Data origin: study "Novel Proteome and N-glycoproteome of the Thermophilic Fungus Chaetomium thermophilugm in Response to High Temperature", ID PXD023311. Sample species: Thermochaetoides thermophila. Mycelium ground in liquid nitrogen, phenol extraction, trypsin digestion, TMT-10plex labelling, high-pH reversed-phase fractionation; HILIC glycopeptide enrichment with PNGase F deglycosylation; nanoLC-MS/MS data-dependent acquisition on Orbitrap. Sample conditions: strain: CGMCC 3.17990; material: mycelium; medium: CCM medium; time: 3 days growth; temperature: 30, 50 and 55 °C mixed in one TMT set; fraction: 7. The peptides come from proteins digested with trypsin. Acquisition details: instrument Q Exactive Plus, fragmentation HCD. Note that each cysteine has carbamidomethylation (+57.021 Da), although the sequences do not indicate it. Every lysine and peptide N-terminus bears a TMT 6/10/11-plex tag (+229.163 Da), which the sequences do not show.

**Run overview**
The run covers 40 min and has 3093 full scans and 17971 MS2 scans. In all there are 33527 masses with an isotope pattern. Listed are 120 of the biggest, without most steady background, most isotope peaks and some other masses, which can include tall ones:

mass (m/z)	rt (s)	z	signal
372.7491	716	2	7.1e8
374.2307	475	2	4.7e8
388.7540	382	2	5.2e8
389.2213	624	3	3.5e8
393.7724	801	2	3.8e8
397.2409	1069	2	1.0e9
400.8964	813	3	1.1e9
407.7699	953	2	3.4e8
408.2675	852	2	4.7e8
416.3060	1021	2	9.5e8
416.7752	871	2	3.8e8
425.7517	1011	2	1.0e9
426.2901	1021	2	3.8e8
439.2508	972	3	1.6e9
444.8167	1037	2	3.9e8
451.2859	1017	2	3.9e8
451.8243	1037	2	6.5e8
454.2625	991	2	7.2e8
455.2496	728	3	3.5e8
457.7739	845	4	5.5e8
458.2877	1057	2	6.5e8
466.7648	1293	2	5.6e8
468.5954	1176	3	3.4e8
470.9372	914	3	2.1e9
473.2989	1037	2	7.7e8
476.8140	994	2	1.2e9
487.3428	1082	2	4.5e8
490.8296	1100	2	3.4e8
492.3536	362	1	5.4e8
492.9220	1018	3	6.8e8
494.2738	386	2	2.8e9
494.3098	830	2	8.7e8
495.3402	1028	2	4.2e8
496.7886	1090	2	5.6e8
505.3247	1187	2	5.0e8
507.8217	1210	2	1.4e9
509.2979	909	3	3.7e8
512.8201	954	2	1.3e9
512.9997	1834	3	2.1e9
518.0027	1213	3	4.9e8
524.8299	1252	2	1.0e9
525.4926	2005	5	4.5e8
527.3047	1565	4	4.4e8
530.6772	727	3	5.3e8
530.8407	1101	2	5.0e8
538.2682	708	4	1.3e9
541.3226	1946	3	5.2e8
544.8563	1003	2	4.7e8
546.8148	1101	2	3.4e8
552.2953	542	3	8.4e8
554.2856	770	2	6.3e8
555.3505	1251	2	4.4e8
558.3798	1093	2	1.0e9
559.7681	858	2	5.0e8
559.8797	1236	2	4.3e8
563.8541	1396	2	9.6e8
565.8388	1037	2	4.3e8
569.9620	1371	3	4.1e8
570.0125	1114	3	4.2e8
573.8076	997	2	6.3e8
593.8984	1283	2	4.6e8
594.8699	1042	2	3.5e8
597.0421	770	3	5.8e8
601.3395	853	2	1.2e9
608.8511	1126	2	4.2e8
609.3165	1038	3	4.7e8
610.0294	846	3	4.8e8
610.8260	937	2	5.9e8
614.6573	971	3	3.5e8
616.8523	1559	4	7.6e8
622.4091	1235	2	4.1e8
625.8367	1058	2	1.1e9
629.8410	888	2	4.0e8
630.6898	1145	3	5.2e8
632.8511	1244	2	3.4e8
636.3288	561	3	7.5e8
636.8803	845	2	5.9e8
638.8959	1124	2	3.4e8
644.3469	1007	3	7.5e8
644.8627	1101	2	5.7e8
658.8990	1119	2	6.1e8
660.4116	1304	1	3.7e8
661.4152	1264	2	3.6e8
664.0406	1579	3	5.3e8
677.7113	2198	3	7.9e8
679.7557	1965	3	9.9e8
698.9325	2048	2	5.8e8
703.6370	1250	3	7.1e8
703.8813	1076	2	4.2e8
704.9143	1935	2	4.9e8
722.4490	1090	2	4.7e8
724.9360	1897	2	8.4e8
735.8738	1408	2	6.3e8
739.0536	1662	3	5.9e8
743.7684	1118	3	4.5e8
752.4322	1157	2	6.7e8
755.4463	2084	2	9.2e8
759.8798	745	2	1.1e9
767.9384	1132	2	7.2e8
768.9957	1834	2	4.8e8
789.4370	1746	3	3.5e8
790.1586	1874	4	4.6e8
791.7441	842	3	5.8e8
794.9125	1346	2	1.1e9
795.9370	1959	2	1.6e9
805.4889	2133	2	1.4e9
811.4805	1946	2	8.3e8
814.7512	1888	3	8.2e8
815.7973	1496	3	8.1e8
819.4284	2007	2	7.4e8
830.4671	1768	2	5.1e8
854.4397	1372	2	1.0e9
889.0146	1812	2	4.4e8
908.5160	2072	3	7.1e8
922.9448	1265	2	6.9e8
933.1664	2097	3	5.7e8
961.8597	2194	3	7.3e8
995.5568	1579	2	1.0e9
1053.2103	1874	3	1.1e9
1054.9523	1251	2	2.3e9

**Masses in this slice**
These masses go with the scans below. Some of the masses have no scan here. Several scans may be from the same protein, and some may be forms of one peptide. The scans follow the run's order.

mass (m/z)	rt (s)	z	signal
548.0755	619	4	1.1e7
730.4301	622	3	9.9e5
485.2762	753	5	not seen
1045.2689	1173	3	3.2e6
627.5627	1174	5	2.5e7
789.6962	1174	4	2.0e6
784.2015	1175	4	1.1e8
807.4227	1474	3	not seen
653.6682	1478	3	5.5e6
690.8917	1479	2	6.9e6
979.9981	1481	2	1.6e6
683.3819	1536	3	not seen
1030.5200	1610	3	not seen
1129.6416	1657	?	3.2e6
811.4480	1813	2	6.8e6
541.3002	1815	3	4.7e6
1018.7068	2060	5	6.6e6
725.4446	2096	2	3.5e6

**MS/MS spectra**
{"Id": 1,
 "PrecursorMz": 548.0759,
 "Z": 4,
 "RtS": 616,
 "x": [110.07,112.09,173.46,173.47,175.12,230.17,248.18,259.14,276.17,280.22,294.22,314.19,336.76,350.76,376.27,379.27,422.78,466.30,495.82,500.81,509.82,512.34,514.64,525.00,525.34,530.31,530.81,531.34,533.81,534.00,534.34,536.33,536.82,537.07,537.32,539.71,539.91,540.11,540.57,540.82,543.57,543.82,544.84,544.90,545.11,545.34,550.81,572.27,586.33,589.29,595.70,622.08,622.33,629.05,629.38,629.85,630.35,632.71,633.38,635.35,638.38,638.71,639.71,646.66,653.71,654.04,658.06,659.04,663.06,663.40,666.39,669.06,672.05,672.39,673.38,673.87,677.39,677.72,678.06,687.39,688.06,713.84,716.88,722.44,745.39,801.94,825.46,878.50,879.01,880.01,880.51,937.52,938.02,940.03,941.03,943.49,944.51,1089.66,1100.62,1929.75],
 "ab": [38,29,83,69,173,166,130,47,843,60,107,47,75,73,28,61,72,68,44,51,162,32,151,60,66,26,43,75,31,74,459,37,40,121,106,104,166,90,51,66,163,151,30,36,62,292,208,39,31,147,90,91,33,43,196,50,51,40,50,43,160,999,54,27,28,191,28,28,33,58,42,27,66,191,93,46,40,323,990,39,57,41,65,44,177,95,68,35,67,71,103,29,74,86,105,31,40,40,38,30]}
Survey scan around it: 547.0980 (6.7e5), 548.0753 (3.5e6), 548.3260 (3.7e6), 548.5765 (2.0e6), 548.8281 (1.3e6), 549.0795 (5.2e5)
Fragment annotation: y1 (175.12), y2 (276.17), y5 (589.29), y8 (1100.62), y8^2 (550.81), y9^2 (586.33), y10^2 (629.85), y12^2 (716.88), y13^2 (745.39), y14^2 (801.94), b1^2 (294.22), b2^2 (350.76), b3^2 (379.27), b4^2 (422.78), b5^2 (466.30), b6^2 (509.82), b7 (1089.66), b7^2 (545.34), b10^3 (534.34), b12^3 (595.70), b13^3 (638.71), b14^3 (672.39), y2-NH3 (259.14), y5-NH3 (572.27), b6-H2O^2 (500.81), b7-H2O^2 (536.33), b7-NH3^2 (536.82), precursor-H2O^4 (543.57), precursor-NH3^4 (543.82), internal PGK (512.34), internal PGKPSE (825.46), R-NH3 immonium (112.09), cleaved tag (230.17), y10^2 M+1 (630.35)
Rank 1: KLGSSSAPGKPSETR [99%]

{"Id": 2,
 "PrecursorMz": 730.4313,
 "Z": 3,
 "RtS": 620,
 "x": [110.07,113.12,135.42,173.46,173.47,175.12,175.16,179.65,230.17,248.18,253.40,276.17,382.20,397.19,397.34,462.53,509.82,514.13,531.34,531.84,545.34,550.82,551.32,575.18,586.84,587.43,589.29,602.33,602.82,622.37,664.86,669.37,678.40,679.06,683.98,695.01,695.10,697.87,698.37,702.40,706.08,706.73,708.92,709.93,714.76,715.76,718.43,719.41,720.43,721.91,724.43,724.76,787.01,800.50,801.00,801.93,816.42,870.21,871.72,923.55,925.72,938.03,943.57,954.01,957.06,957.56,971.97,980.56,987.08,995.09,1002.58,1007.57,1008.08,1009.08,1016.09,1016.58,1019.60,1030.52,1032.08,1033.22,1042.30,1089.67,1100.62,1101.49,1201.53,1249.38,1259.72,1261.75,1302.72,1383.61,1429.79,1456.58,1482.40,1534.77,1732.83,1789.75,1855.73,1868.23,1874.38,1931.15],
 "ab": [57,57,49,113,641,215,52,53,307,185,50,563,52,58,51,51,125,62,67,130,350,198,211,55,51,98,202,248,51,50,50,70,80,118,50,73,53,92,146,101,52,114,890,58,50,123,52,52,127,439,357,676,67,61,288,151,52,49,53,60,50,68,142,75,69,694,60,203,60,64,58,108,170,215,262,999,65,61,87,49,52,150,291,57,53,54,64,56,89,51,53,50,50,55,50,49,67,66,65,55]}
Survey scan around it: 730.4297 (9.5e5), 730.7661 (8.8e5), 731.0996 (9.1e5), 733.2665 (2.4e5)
The same neutral mass as scan 1, in a different charge state and at about the same time. The peaks in common include scan 1's b7, b7^2, y1, y2, y5, y8, y8^2 and y14^2.
Fragment annotation: y1 (175.12), y2 (276.17), y5 (589.29), y8 (1100.62), y8^2 (550.82), y14^2 (801.93), b1 (587.43), b6^2 (509.82), b7 (1089.67), b7^2 (545.34), b10^2 (801.00), b13^2 (957.56), b14^2 (1008.08), precursor-H2O^3 (724.43), precursor-NH3^3 (724.76), cleaved tag (230.17), y8^2 M+1 (551.32)
Rank 1: KLGSSSAPGKPSETR [99%]

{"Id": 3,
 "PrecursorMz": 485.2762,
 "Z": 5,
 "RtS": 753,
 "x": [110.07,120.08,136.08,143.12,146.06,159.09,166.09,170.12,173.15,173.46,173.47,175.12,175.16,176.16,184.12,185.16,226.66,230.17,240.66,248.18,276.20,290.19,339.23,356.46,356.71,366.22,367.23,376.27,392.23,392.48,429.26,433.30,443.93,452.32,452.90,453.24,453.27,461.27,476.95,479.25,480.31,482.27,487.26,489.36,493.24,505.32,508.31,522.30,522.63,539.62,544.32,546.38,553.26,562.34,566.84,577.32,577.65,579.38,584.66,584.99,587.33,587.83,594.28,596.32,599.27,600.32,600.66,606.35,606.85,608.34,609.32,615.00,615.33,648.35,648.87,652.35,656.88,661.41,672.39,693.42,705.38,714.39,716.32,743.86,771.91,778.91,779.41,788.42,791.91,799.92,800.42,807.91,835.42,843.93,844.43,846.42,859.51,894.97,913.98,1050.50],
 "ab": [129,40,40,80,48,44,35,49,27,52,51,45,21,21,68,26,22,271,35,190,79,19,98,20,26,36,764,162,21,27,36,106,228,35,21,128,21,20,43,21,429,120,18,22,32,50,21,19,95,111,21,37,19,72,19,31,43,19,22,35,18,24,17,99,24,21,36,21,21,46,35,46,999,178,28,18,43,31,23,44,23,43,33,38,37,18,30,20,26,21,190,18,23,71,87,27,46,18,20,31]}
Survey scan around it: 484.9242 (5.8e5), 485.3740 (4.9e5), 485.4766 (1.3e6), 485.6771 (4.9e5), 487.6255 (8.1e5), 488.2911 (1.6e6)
Fragment annotation: y1 (376.27), y2 (433.30), y3 (562.34), y4 (661.41), y6 (859.51), y7^2 (508.31), y10^3 (443.93), y11^3 (482.27), y13^3 (539.62), y14^3 (577.32), y15^3 (596.32), y16^3 (615.33), y17^3 (648.35), b1 (367.23), b1^2 (184.12), b2 (480.31), b2^2 (240.66), b3 (579.38), b3^2 (290.19), b5 (693.42), y3-H2O (544.32), y9-NH3^2 (606.35), y10-NH3^2 (656.88), y11-NH3^2 (714.39), y12-NH3^2 (771.91), y13-H2O^2 (799.92), y13-NH3^2 (800.42), y16-NH3^2 (913.98), a1 (339.23), a2 (452.32), H immonium (110.07), cleaved tag (230.17), y14^3 M+1 (577.65), y9-NH3^2 M+1 (606.85)
Rank 1: HLVGGIGDDTGRRPTVEGK [99%]

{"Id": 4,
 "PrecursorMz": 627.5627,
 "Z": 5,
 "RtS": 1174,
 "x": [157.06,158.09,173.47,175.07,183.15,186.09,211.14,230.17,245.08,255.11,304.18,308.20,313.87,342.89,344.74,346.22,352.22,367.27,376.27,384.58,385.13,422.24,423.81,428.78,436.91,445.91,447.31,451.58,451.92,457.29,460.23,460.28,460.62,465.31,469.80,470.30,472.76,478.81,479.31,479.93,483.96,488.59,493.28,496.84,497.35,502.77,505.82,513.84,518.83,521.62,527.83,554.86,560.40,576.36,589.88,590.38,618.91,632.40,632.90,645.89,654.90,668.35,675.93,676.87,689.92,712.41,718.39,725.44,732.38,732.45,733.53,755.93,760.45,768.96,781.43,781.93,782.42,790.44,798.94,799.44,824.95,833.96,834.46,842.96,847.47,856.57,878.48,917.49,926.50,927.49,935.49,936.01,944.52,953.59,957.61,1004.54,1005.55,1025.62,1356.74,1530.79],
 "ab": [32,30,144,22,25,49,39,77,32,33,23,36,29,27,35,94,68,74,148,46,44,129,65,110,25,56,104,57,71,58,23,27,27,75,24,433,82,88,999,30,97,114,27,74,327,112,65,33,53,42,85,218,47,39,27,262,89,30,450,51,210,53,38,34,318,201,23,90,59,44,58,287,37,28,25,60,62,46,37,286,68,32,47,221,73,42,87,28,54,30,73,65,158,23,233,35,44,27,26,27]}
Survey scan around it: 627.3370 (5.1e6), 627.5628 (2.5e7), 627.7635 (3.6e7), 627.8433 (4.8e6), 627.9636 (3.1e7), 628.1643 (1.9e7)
Fragment annotation: y1 (376.27), y2 (733.53), y2^2 (367.27), y3^2 (423.81), y4^2 (497.35), y5^2 (554.86), y6^2 (590.38), y7^2 (654.90), y8^2 (712.41), y9^2 (755.93), y10^2 (799.44), y11^2 (842.96), y12^2 (878.48), y13^2 (935.49), b2^2 (344.74), b4 (856.57), b4^2 (428.78), b5 (957.61), b5^2 (479.31), b6^2 (527.83), b7^2 (576.36), b8^2 (632.90), b9^2 (689.92), b10^2 (725.44), b11^2 (768.96), y7-H2O^2 (645.89), y10-H2O^2 (790.44), y11-H2O^2 (833.96), b5-H2O^2 (470.30), b6-H2O^2 (518.83), b11-NH3^2 (760.45), b13-NH3^2 (847.47), b16-H2O^2 (1004.54), internal SS-H2O (157.06), internal NA-CO (158.09), internal SS (175.07), internal PI-CO (183.15), internal NA (186.09), internal PI (211.14), internal DE (245.08), internal PPI (308.20), internal PPIN (422.24), internal PPINA (493.28), cleaved tag (230.17), y11-H2O^2 M+1 (834.46)
Rank 1: KTPATPPINASSSDEADFIKK [99%]

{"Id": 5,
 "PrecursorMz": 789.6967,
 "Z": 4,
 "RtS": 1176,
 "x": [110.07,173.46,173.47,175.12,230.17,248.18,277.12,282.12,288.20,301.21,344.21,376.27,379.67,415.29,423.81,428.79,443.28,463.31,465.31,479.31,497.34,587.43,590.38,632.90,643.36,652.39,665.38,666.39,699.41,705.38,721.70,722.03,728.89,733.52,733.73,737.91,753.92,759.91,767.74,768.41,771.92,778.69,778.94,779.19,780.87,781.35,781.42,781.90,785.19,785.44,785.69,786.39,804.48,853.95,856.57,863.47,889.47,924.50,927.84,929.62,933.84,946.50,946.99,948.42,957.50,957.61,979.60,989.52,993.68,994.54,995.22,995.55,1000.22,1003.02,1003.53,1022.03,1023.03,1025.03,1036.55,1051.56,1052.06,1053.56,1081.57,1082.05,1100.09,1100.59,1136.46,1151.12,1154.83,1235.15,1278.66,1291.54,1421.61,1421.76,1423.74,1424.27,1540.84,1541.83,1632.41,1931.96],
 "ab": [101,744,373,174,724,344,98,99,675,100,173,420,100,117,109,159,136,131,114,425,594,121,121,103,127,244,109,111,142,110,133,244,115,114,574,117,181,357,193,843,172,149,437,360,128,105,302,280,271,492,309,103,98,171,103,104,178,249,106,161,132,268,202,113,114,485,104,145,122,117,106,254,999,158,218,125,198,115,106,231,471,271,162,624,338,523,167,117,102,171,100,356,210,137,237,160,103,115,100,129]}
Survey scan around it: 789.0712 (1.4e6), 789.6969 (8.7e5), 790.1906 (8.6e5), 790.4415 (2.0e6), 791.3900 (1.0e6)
Compared with scan 4, this peptide measures about 21.98 Da heavier. The peaks in common include that scan's b5, b5^2, b8^2, y1, y2, y3^2, y4^2 and y6^2. Moved by the same mass, divided by the ion's charge: that scan's y11^2 to 853.95, y12^2 to 889.47, y13^2 to 946.50.
Fragment annotation: y1 (376.27), y2 (733.52), y3^2 (423.81), y4 (993.68), y4^2 (497.34), y6^2 (590.38), y11^2 (853.95), y12^2 (889.47), y13^2 (946.50), y14^2 (1003.02), y15^2 (1051.56), y16^2 (1100.09), y16^3 (733.73), b1 (587.43), b4 (856.57), b4^2 (428.79), b5 (957.61), b5^2 (479.31), b8^2 (632.90), b14^2 (924.50), b17^2 (1082.05), a5 (929.62), precursor-H2O^4 (785.19), precursor-NH3^4 (785.44), cleaved tag (230.17), precursor-NH3^4 M+1 (785.69), y14^2 M+1 (1003.53), y15^2 M+1 (1052.06), y16^2 M+1 (1100.59)
Rank 1: KTPATPPINASSSDEADFIKK with a sodium ion in place of a proton (+21.982 Da) (unlocalised) [90%]

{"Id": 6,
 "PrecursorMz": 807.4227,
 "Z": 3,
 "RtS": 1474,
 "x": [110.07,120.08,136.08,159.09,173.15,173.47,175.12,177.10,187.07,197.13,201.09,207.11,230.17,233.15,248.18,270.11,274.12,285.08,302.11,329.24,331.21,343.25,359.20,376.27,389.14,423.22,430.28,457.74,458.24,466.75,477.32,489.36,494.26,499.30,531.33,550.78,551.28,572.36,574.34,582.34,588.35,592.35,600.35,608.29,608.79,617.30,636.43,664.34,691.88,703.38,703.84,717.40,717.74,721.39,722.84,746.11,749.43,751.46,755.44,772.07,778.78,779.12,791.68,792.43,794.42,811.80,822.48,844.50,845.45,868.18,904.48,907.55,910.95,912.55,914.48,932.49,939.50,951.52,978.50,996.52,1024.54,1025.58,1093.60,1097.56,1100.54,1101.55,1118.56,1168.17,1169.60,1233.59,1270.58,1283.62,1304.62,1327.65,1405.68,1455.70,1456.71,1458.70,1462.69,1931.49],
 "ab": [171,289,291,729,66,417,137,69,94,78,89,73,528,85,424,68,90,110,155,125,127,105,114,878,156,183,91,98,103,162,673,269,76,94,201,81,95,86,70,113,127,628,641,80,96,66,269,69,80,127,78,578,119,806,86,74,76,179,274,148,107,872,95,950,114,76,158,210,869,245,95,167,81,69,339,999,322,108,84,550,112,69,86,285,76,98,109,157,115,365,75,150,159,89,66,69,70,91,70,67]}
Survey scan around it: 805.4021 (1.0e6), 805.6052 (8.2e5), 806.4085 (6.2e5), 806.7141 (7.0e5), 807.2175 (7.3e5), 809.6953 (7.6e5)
Fragment annotation: y1 (376.27), y2 (489.36), y3 (636.43), y4 (751.46), y5 (822.48), y6 (951.52), y10 (1327.65), y10^2 (664.34), y15^2 (910.95), b1 (331.21), b3 (499.30), b4 (600.35), b7 (907.55), b9 (1093.60), b4-H2O (582.34), a4 (572.36), F immonium (120.08), cleaved tag (230.17)
Rank 1: TPATPPIN[Deamidated]ASSSDEADFIK [95%]

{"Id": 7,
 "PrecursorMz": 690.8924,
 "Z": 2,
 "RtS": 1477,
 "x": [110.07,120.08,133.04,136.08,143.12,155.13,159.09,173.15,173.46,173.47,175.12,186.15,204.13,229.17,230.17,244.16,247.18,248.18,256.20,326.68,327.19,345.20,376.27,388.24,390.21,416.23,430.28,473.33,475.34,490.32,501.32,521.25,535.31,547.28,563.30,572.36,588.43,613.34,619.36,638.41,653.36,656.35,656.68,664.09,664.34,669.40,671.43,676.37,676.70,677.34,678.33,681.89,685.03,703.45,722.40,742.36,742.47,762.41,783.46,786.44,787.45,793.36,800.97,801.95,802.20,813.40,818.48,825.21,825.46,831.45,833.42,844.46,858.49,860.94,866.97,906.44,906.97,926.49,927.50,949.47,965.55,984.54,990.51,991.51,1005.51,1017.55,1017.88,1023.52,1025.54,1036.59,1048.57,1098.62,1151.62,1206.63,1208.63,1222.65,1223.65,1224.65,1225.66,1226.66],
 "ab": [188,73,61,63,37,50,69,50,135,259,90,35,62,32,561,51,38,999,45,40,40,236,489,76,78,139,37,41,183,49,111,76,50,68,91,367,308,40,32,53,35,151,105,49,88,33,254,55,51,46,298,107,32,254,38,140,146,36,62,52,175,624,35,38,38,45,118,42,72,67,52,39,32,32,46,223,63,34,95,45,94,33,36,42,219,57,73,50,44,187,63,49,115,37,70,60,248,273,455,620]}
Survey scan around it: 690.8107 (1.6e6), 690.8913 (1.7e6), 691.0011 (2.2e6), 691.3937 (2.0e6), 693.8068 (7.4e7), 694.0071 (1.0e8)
Fragment annotation: y1 (376.27), y2 (475.34), y3 (588.43), y4 (703.45), y5 (818.48), y6 (965.55), y7 (1036.59), b1 (345.20), b2 (416.23), b3 (563.30), b4 (678.33), b5 (793.36), b6 (906.44), b7 (1005.51), a2 (388.24), a3 (535.31), precursor-H2O^2 (681.89), F immonium (120.08), cleaved tag (230.17)
Rank 1: DAFDDIVK [99%]

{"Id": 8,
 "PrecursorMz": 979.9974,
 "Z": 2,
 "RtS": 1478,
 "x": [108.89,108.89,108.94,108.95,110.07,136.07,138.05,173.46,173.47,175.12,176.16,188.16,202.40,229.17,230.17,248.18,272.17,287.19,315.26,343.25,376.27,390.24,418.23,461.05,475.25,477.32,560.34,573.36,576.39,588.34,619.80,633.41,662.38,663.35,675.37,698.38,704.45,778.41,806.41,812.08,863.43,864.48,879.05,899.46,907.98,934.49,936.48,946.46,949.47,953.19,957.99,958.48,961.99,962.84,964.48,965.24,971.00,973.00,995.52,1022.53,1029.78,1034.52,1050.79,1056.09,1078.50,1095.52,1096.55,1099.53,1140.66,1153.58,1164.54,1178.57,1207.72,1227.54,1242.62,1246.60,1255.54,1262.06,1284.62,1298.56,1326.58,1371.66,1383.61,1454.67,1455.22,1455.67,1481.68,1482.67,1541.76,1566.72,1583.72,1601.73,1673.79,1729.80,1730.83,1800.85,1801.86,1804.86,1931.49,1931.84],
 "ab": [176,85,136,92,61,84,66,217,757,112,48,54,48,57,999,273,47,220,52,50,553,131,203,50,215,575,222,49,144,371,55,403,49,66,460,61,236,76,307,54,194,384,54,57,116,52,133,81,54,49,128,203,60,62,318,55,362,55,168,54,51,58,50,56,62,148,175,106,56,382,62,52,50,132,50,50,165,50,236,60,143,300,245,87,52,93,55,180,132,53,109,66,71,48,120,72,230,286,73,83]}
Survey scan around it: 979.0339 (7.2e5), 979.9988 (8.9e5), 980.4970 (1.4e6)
Fragment annotation: y1 (376.27), y2 (477.32), y3 (576.39), y4 (633.41), y5 (704.45), y6 (864.48), y7 (995.52), y9 (1153.58), y10 (1284.62), y11 (1371.66), y13 (1541.76), b1 (287.19), b2 (418.23), b3 (475.25), b4 (588.34), b5 (675.37), b6 (806.41), b7 (863.43), b8 (964.48), b9 (1095.52), b10 (1255.54), b11 (1326.58), b12 (1383.61), b13 (1482.67), b14 (1583.72), b8-H2O (946.46), a2 (390.24), a4 (560.34), a6 (778.41), a8 (936.48), a10 (1227.54), a13 (1454.67), precursor-H2O^2 (971.00), cleaved tag (230.17), a13 M+1 (1455.67)
Rank 1: GMGLSMGTMCAGVTK [99%]

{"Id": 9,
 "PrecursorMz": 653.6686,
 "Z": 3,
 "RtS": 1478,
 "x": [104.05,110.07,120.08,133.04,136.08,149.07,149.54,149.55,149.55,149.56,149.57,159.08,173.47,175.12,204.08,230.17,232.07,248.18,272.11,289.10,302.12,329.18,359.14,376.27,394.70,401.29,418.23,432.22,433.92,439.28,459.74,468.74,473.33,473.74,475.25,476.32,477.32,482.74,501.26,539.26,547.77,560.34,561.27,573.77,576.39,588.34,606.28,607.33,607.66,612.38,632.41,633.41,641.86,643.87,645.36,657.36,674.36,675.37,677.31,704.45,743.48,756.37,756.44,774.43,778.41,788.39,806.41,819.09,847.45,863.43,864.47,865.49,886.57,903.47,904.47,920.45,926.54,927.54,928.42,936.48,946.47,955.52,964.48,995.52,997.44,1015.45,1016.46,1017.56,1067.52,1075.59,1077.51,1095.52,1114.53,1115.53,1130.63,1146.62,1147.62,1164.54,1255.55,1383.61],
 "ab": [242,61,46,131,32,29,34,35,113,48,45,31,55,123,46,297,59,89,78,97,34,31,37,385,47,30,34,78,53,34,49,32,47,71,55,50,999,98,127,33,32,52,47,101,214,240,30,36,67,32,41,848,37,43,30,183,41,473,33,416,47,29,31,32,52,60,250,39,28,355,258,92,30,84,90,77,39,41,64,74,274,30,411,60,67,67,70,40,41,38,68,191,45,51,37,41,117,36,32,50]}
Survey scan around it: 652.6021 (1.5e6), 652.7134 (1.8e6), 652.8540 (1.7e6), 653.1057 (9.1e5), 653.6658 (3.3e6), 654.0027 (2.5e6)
The same neutral mass as scan 8, at another charge and at about the same time. The peaks in common include that scan's b12, y1, y2, y3, y4, y5, y6 and y7.
Fragment annotation: y1 (376.27), y2 (477.32), y3 (576.39), y4 (633.41), y5 (704.45), y6 (864.47), y7 (995.52), b2 (418.23), b3 (475.25), b4 (588.34), b5 (675.37), b6 (806.41), b7 (863.43), b8 (964.48), b9 (1095.52), b10 (1255.55), b12 (1383.61), y6-NH3 (847.45), b5-H2O (657.36), b6-H2O (788.39), b8-H2O (946.47), b9-H2O (1077.51), a4 (560.34), a6 (778.41), a8 (936.48), a9 (1067.52), internal GT (159.08), internal CA-CO (204.08), internal CA (232.07), internal CAG (289.10), internal AGVT (329.18), M immonium (104.05), C(cam) immonium (133.04), cleaved tag (230.17)
Rank 1: GMGLSMGTMCAGVTK [99%]

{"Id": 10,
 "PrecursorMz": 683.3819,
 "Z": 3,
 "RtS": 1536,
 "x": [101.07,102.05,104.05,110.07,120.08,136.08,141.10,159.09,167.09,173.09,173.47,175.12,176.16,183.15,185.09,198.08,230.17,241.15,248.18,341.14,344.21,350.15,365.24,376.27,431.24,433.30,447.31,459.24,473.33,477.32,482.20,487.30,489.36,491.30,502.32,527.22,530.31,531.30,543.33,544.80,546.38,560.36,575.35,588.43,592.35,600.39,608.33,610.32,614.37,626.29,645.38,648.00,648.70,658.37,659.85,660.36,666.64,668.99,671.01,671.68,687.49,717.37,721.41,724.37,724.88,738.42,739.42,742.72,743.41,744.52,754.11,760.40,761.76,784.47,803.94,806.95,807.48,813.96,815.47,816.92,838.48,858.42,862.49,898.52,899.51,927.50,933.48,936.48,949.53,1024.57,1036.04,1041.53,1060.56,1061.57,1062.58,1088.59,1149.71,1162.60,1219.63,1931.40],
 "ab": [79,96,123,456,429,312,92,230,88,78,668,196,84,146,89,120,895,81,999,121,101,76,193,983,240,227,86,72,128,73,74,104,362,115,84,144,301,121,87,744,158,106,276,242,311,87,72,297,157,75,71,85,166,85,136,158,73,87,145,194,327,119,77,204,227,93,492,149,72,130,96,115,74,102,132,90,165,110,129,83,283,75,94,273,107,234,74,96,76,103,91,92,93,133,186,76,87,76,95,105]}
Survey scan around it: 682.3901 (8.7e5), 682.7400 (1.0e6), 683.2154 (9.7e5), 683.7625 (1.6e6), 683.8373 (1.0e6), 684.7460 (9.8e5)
Fragment annotation: nothing assigned
Rank 1: no peptide assigned

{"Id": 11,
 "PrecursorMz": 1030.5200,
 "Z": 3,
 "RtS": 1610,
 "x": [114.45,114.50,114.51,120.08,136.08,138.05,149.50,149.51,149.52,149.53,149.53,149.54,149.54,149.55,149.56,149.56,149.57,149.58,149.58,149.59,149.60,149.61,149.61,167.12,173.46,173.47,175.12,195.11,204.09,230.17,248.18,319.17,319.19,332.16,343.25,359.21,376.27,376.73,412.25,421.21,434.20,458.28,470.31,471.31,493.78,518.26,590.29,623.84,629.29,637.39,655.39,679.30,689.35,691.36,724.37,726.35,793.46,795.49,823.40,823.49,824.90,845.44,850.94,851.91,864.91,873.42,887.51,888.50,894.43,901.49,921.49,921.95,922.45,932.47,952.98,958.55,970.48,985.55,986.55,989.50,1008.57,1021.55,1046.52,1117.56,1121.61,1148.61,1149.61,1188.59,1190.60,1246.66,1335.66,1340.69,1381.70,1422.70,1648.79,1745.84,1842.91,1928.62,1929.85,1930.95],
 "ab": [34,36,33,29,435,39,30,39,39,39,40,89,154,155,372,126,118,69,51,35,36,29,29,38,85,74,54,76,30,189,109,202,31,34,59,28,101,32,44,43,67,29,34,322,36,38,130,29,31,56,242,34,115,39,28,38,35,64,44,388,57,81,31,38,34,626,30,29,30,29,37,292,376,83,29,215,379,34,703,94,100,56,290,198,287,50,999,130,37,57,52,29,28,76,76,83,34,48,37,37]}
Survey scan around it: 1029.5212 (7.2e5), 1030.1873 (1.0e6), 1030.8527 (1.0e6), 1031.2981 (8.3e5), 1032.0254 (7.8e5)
Fragment annotation: y1 (175.12), y3 (319.17), y4 (434.20), y6 (590.29), y7 (689.35), y9 (845.44), y10 (932.47), y11 (989.50), y12 (1046.52), y13 (1117.56), y14 (1188.59), y15 (1335.66), y16 (1422.70), y18 (1648.79), y18^2 (824.90), y19 (1745.84), y19^2 (873.42), y20^2 (921.95), y21^2 (970.48), b1 (343.25), b2 (471.31), b4 (655.39), b6 (823.49), b7 (986.55), b8 (1149.61), b9 (1246.66), y19-NH3^2 (864.91), b4-H2O (637.39), a6 (795.49), a7 (958.55), a8 (1121.61), internal PP-CO (167.12), internal PP (195.11), internal PAY (332.16), internal PPPE (421.21), internal PPPPE (518.26), internal PPESFA (629.29), internal PSPAYY (679.30), F immonium (120.08), Y immonium (136.08), cleaved tag (230.17), y20^2 M+1 (922.45)
Rank 1: LQPSPAYYPPPPESFAAGGSGVVGVDSGR via the M+1 peak [99%]

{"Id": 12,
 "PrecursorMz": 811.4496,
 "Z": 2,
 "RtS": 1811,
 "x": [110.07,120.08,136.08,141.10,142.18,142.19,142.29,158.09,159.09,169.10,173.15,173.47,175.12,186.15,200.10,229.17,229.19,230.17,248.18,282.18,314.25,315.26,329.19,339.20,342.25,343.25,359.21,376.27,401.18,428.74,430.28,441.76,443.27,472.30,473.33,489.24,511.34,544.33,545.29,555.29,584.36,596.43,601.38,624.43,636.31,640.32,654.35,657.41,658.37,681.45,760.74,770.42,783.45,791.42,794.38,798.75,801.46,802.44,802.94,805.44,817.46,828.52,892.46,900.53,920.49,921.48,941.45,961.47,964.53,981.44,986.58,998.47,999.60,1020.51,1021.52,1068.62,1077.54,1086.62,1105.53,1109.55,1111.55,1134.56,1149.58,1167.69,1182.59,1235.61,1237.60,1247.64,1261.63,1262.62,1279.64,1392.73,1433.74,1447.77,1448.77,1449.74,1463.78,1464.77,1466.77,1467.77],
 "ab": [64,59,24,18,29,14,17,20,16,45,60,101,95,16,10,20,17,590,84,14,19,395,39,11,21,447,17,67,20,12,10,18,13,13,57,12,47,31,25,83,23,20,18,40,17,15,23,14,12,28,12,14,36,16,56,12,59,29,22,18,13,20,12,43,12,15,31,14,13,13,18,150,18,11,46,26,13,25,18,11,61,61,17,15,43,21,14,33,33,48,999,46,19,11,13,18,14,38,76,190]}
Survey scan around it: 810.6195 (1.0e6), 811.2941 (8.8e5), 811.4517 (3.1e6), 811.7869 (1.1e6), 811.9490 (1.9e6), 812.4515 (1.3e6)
Fragment annotation: y1 (175.12), y4 (489.24), y5 (636.31), y7 (794.38), y8 (941.45), y9 (998.47), y10 (1111.55), y11 (1182.59), y12 (1279.64), y12^2 (640.32), b1 (343.25), b3 (511.34), b4 (624.43), b5 (681.45), b6 (828.52), b8 (986.58), b12 (1447.77), y1-NH3 (158.09), y3-NH3 (401.18), y9-NH3 (981.44), y12-H2O (1261.63), y12-NH3 (1262.62), a1 (315.26), a4 (596.43), precursor-H2O^2 (802.44), precursor-NH3^2 (802.94), internal PA-CO (141.10), internal PA (169.10), internal PAI (282.18), internal PAIG (339.20), F immonium (120.08), cleaved tag (230.17), b12 M+1 (1448.77)
Rank 1: IPAIGFGTFANER [99%]

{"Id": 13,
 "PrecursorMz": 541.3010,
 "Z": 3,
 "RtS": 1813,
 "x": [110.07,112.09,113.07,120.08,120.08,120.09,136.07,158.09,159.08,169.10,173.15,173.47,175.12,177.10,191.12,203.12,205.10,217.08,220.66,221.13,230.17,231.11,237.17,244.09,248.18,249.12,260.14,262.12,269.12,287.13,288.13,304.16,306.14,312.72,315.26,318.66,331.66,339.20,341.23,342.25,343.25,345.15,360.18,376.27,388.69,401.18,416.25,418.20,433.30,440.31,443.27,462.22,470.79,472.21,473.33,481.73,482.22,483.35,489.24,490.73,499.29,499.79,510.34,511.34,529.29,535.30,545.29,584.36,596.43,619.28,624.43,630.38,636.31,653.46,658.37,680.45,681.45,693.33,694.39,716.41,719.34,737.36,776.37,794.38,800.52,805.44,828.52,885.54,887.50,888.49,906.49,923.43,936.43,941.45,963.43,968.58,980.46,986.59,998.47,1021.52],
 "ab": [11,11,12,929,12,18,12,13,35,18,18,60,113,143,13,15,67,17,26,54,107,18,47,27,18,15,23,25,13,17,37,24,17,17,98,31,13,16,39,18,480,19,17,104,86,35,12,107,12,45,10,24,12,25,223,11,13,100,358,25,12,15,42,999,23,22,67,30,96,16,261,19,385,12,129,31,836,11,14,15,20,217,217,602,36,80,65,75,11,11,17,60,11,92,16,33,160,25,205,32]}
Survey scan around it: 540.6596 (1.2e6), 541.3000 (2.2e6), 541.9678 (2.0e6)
The same neutral mass as scan 12, at another charge and at about the same time. The peaks in common include that scan's b6, b8, y1, y4, y5, y7, y8 and y9.
Fragment annotation: y1 (175.12), y2 (304.16), y3 (418.20), y4 (489.24), y5 (636.31), y5^2 (318.66), y6 (737.36), y7 (794.38), y8 (941.45), y9 (998.47), b1 (343.25), b2 (440.31), b3 (511.34), b4 (624.43), b5 (681.45), b6 (828.52), b7 (885.54), b8 (986.59), y1-NH3 (158.09), y2-NH3 (287.13), y3-NH3 (401.18), y4-NH3 (472.21), y5-NH3 (619.28), y6-H2O (719.34), y6-H2O^2 (360.18), y7-H2O (776.37), y7-H2O^2 (388.69), y8-H2O (923.43), y8-H2O^2 (462.22), y9-H2O (980.46), y9-H2O^2 (490.73), b8-H2O (968.58), a1 (315.26), a3 (483.35), a4 (596.43), a5 (653.46), a6 (800.52), precursor-H2O^3 (535.30), internal GT (159.08), internal PA (169.10), internal GF-CO (177.10), internal GF (205.10), internal TF-CO (221.13), internal TF-H2O (231.11), internal NE (244.09), internal TF (249.12), internal GFG (262.12), internal FGT-H2O (288.13), internal FGT (306.14), internal PAIG (339.20), R-NH3 immonium (112.09), F immonium (120.08), cleaved tag (230.17)
Rank 1: IPAIGFGTFANER [99%]

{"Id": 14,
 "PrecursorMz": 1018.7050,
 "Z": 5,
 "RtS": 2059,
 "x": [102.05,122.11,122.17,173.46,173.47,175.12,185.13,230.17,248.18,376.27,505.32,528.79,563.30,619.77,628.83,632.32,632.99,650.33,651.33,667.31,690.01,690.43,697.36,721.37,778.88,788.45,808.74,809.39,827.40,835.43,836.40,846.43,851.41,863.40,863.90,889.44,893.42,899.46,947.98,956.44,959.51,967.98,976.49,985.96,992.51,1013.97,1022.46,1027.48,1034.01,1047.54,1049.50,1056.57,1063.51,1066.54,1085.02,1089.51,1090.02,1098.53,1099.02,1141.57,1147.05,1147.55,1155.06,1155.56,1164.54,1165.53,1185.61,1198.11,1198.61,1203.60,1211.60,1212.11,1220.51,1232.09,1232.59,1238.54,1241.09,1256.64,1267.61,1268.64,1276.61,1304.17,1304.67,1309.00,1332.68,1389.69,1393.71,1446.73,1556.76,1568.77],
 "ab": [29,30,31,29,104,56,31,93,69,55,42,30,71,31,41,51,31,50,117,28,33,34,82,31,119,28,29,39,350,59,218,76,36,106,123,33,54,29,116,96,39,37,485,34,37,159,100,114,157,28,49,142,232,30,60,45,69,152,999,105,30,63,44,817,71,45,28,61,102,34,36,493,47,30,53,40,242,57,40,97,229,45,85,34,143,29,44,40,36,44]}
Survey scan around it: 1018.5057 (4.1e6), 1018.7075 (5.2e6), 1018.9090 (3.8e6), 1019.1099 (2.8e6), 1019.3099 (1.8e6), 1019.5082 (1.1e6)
Fragment annotation: nothing assigned
Rank 1: no reliable match

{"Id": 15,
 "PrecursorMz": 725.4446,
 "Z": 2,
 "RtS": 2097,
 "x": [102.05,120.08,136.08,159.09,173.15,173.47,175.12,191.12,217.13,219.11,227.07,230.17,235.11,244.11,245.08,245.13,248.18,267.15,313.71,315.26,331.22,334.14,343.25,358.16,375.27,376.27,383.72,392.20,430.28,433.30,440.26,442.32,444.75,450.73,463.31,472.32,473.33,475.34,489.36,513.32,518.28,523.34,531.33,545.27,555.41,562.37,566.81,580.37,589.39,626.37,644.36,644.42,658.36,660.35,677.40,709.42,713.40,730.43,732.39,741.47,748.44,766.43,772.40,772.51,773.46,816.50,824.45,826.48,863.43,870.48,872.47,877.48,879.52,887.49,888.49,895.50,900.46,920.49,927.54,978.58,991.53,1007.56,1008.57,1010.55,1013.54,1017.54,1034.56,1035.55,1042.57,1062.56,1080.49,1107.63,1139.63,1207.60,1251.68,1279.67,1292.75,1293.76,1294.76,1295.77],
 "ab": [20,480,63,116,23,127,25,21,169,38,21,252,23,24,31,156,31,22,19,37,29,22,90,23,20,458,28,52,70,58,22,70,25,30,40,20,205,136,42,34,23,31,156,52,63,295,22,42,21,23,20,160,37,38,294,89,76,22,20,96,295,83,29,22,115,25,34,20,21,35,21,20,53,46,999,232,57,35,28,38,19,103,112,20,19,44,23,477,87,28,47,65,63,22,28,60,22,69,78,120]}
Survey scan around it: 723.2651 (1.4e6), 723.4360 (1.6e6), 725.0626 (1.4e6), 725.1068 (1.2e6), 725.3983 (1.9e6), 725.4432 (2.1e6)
Fragment annotation: y1 (376.27), y2 (523.34), y3 (709.42), y4 (824.45), y6 (1008.57), y7 (1107.63), b1 (343.25), b2 (442.32), b3 (555.41), b5 (741.47), b6 (927.54), y5-H2O (877.48), a1 (315.26), F immonium (120.08), W immonium (159.09), cleaved tag (230.17)
Rank 1: LVLADWFK [99%]

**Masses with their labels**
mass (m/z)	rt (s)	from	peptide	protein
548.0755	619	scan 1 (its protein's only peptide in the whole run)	KLGSSSAPGKPSETR	Uncharacterized protein (G0S1T6) (rests on one peptide)
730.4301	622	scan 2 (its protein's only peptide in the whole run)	KLGSSSAPGKPSETR	Uncharacterized protein (G0S1T6) (rests on one peptide)
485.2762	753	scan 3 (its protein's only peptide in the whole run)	HLVGGIGDDTGRRPTVEGK	Putative motor protein (G0S0R6) (rests on one peptide)
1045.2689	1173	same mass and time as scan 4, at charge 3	KTPATPPINASSSDEADFIKK	ATP synthase subunit K, mitochondrial (G0S7L8)
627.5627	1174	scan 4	KTPATPPINASSSDEADFIKK	ATP synthase subunit K, mitochondrial (G0S7L8)
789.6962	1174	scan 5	KTPATPPINASSSDEADFIKK plus a sodium ion in place of a proton (+21.982 Da), site not determined	ATP synthase subunit K, mitochondrial (G0S7L8)
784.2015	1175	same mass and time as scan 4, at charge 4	KTPATPPINASSSDEADFIKK	ATP synthase subunit K, mitochondrial (G0S7L8)
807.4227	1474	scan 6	TPATPPIN[Deamidated]ASSSDEADFIK	ATP synthase subunit K, mitochondrial (G0S7L8)
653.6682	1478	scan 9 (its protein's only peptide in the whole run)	GMGLSMGTMCAGVTK	Proteasome subunit beta (G0SEU9) (rests on one peptide)
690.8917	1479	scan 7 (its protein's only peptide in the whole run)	DAFDDIVK	AAA+ ATPase domain-containing protein (G0SI18) (rests on one peptide)
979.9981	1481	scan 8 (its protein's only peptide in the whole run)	GMGLSMGTMCAGVTK	Proteasome subunit beta (G0SEU9) (rests on one peptide)
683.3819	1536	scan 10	unknown	-
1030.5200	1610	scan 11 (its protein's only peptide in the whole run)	LQPSPAYYPPPPESFAAGGSGVVGVDSGR via the M+1 peak	Serine-threonine protein kinase-like protein (G0SFP5) (rests on one peptide)
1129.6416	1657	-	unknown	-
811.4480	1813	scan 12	IPAIGFGTFANER	NADP-dependent oxidoreductase domain-containing protein (G0S4W2)
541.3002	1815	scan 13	IPAIGFGTFANER	NADP-dependent oxidoreductase domain-containing protein (G0S4W2)
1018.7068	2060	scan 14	unknown	-
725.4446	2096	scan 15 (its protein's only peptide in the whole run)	LVLADWFK	Methyltransferase type 11 domain-containing protein (G0SE37) (rests on one peptide)

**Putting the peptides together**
- Scans 4, 5 and 6: 2 peptides of ATP synthase subunit K, mitochondrial (CTHT_0036790, G0S7L8, Chaetomium thermophilum). These scans cover residues 38-58 of its 74 residues.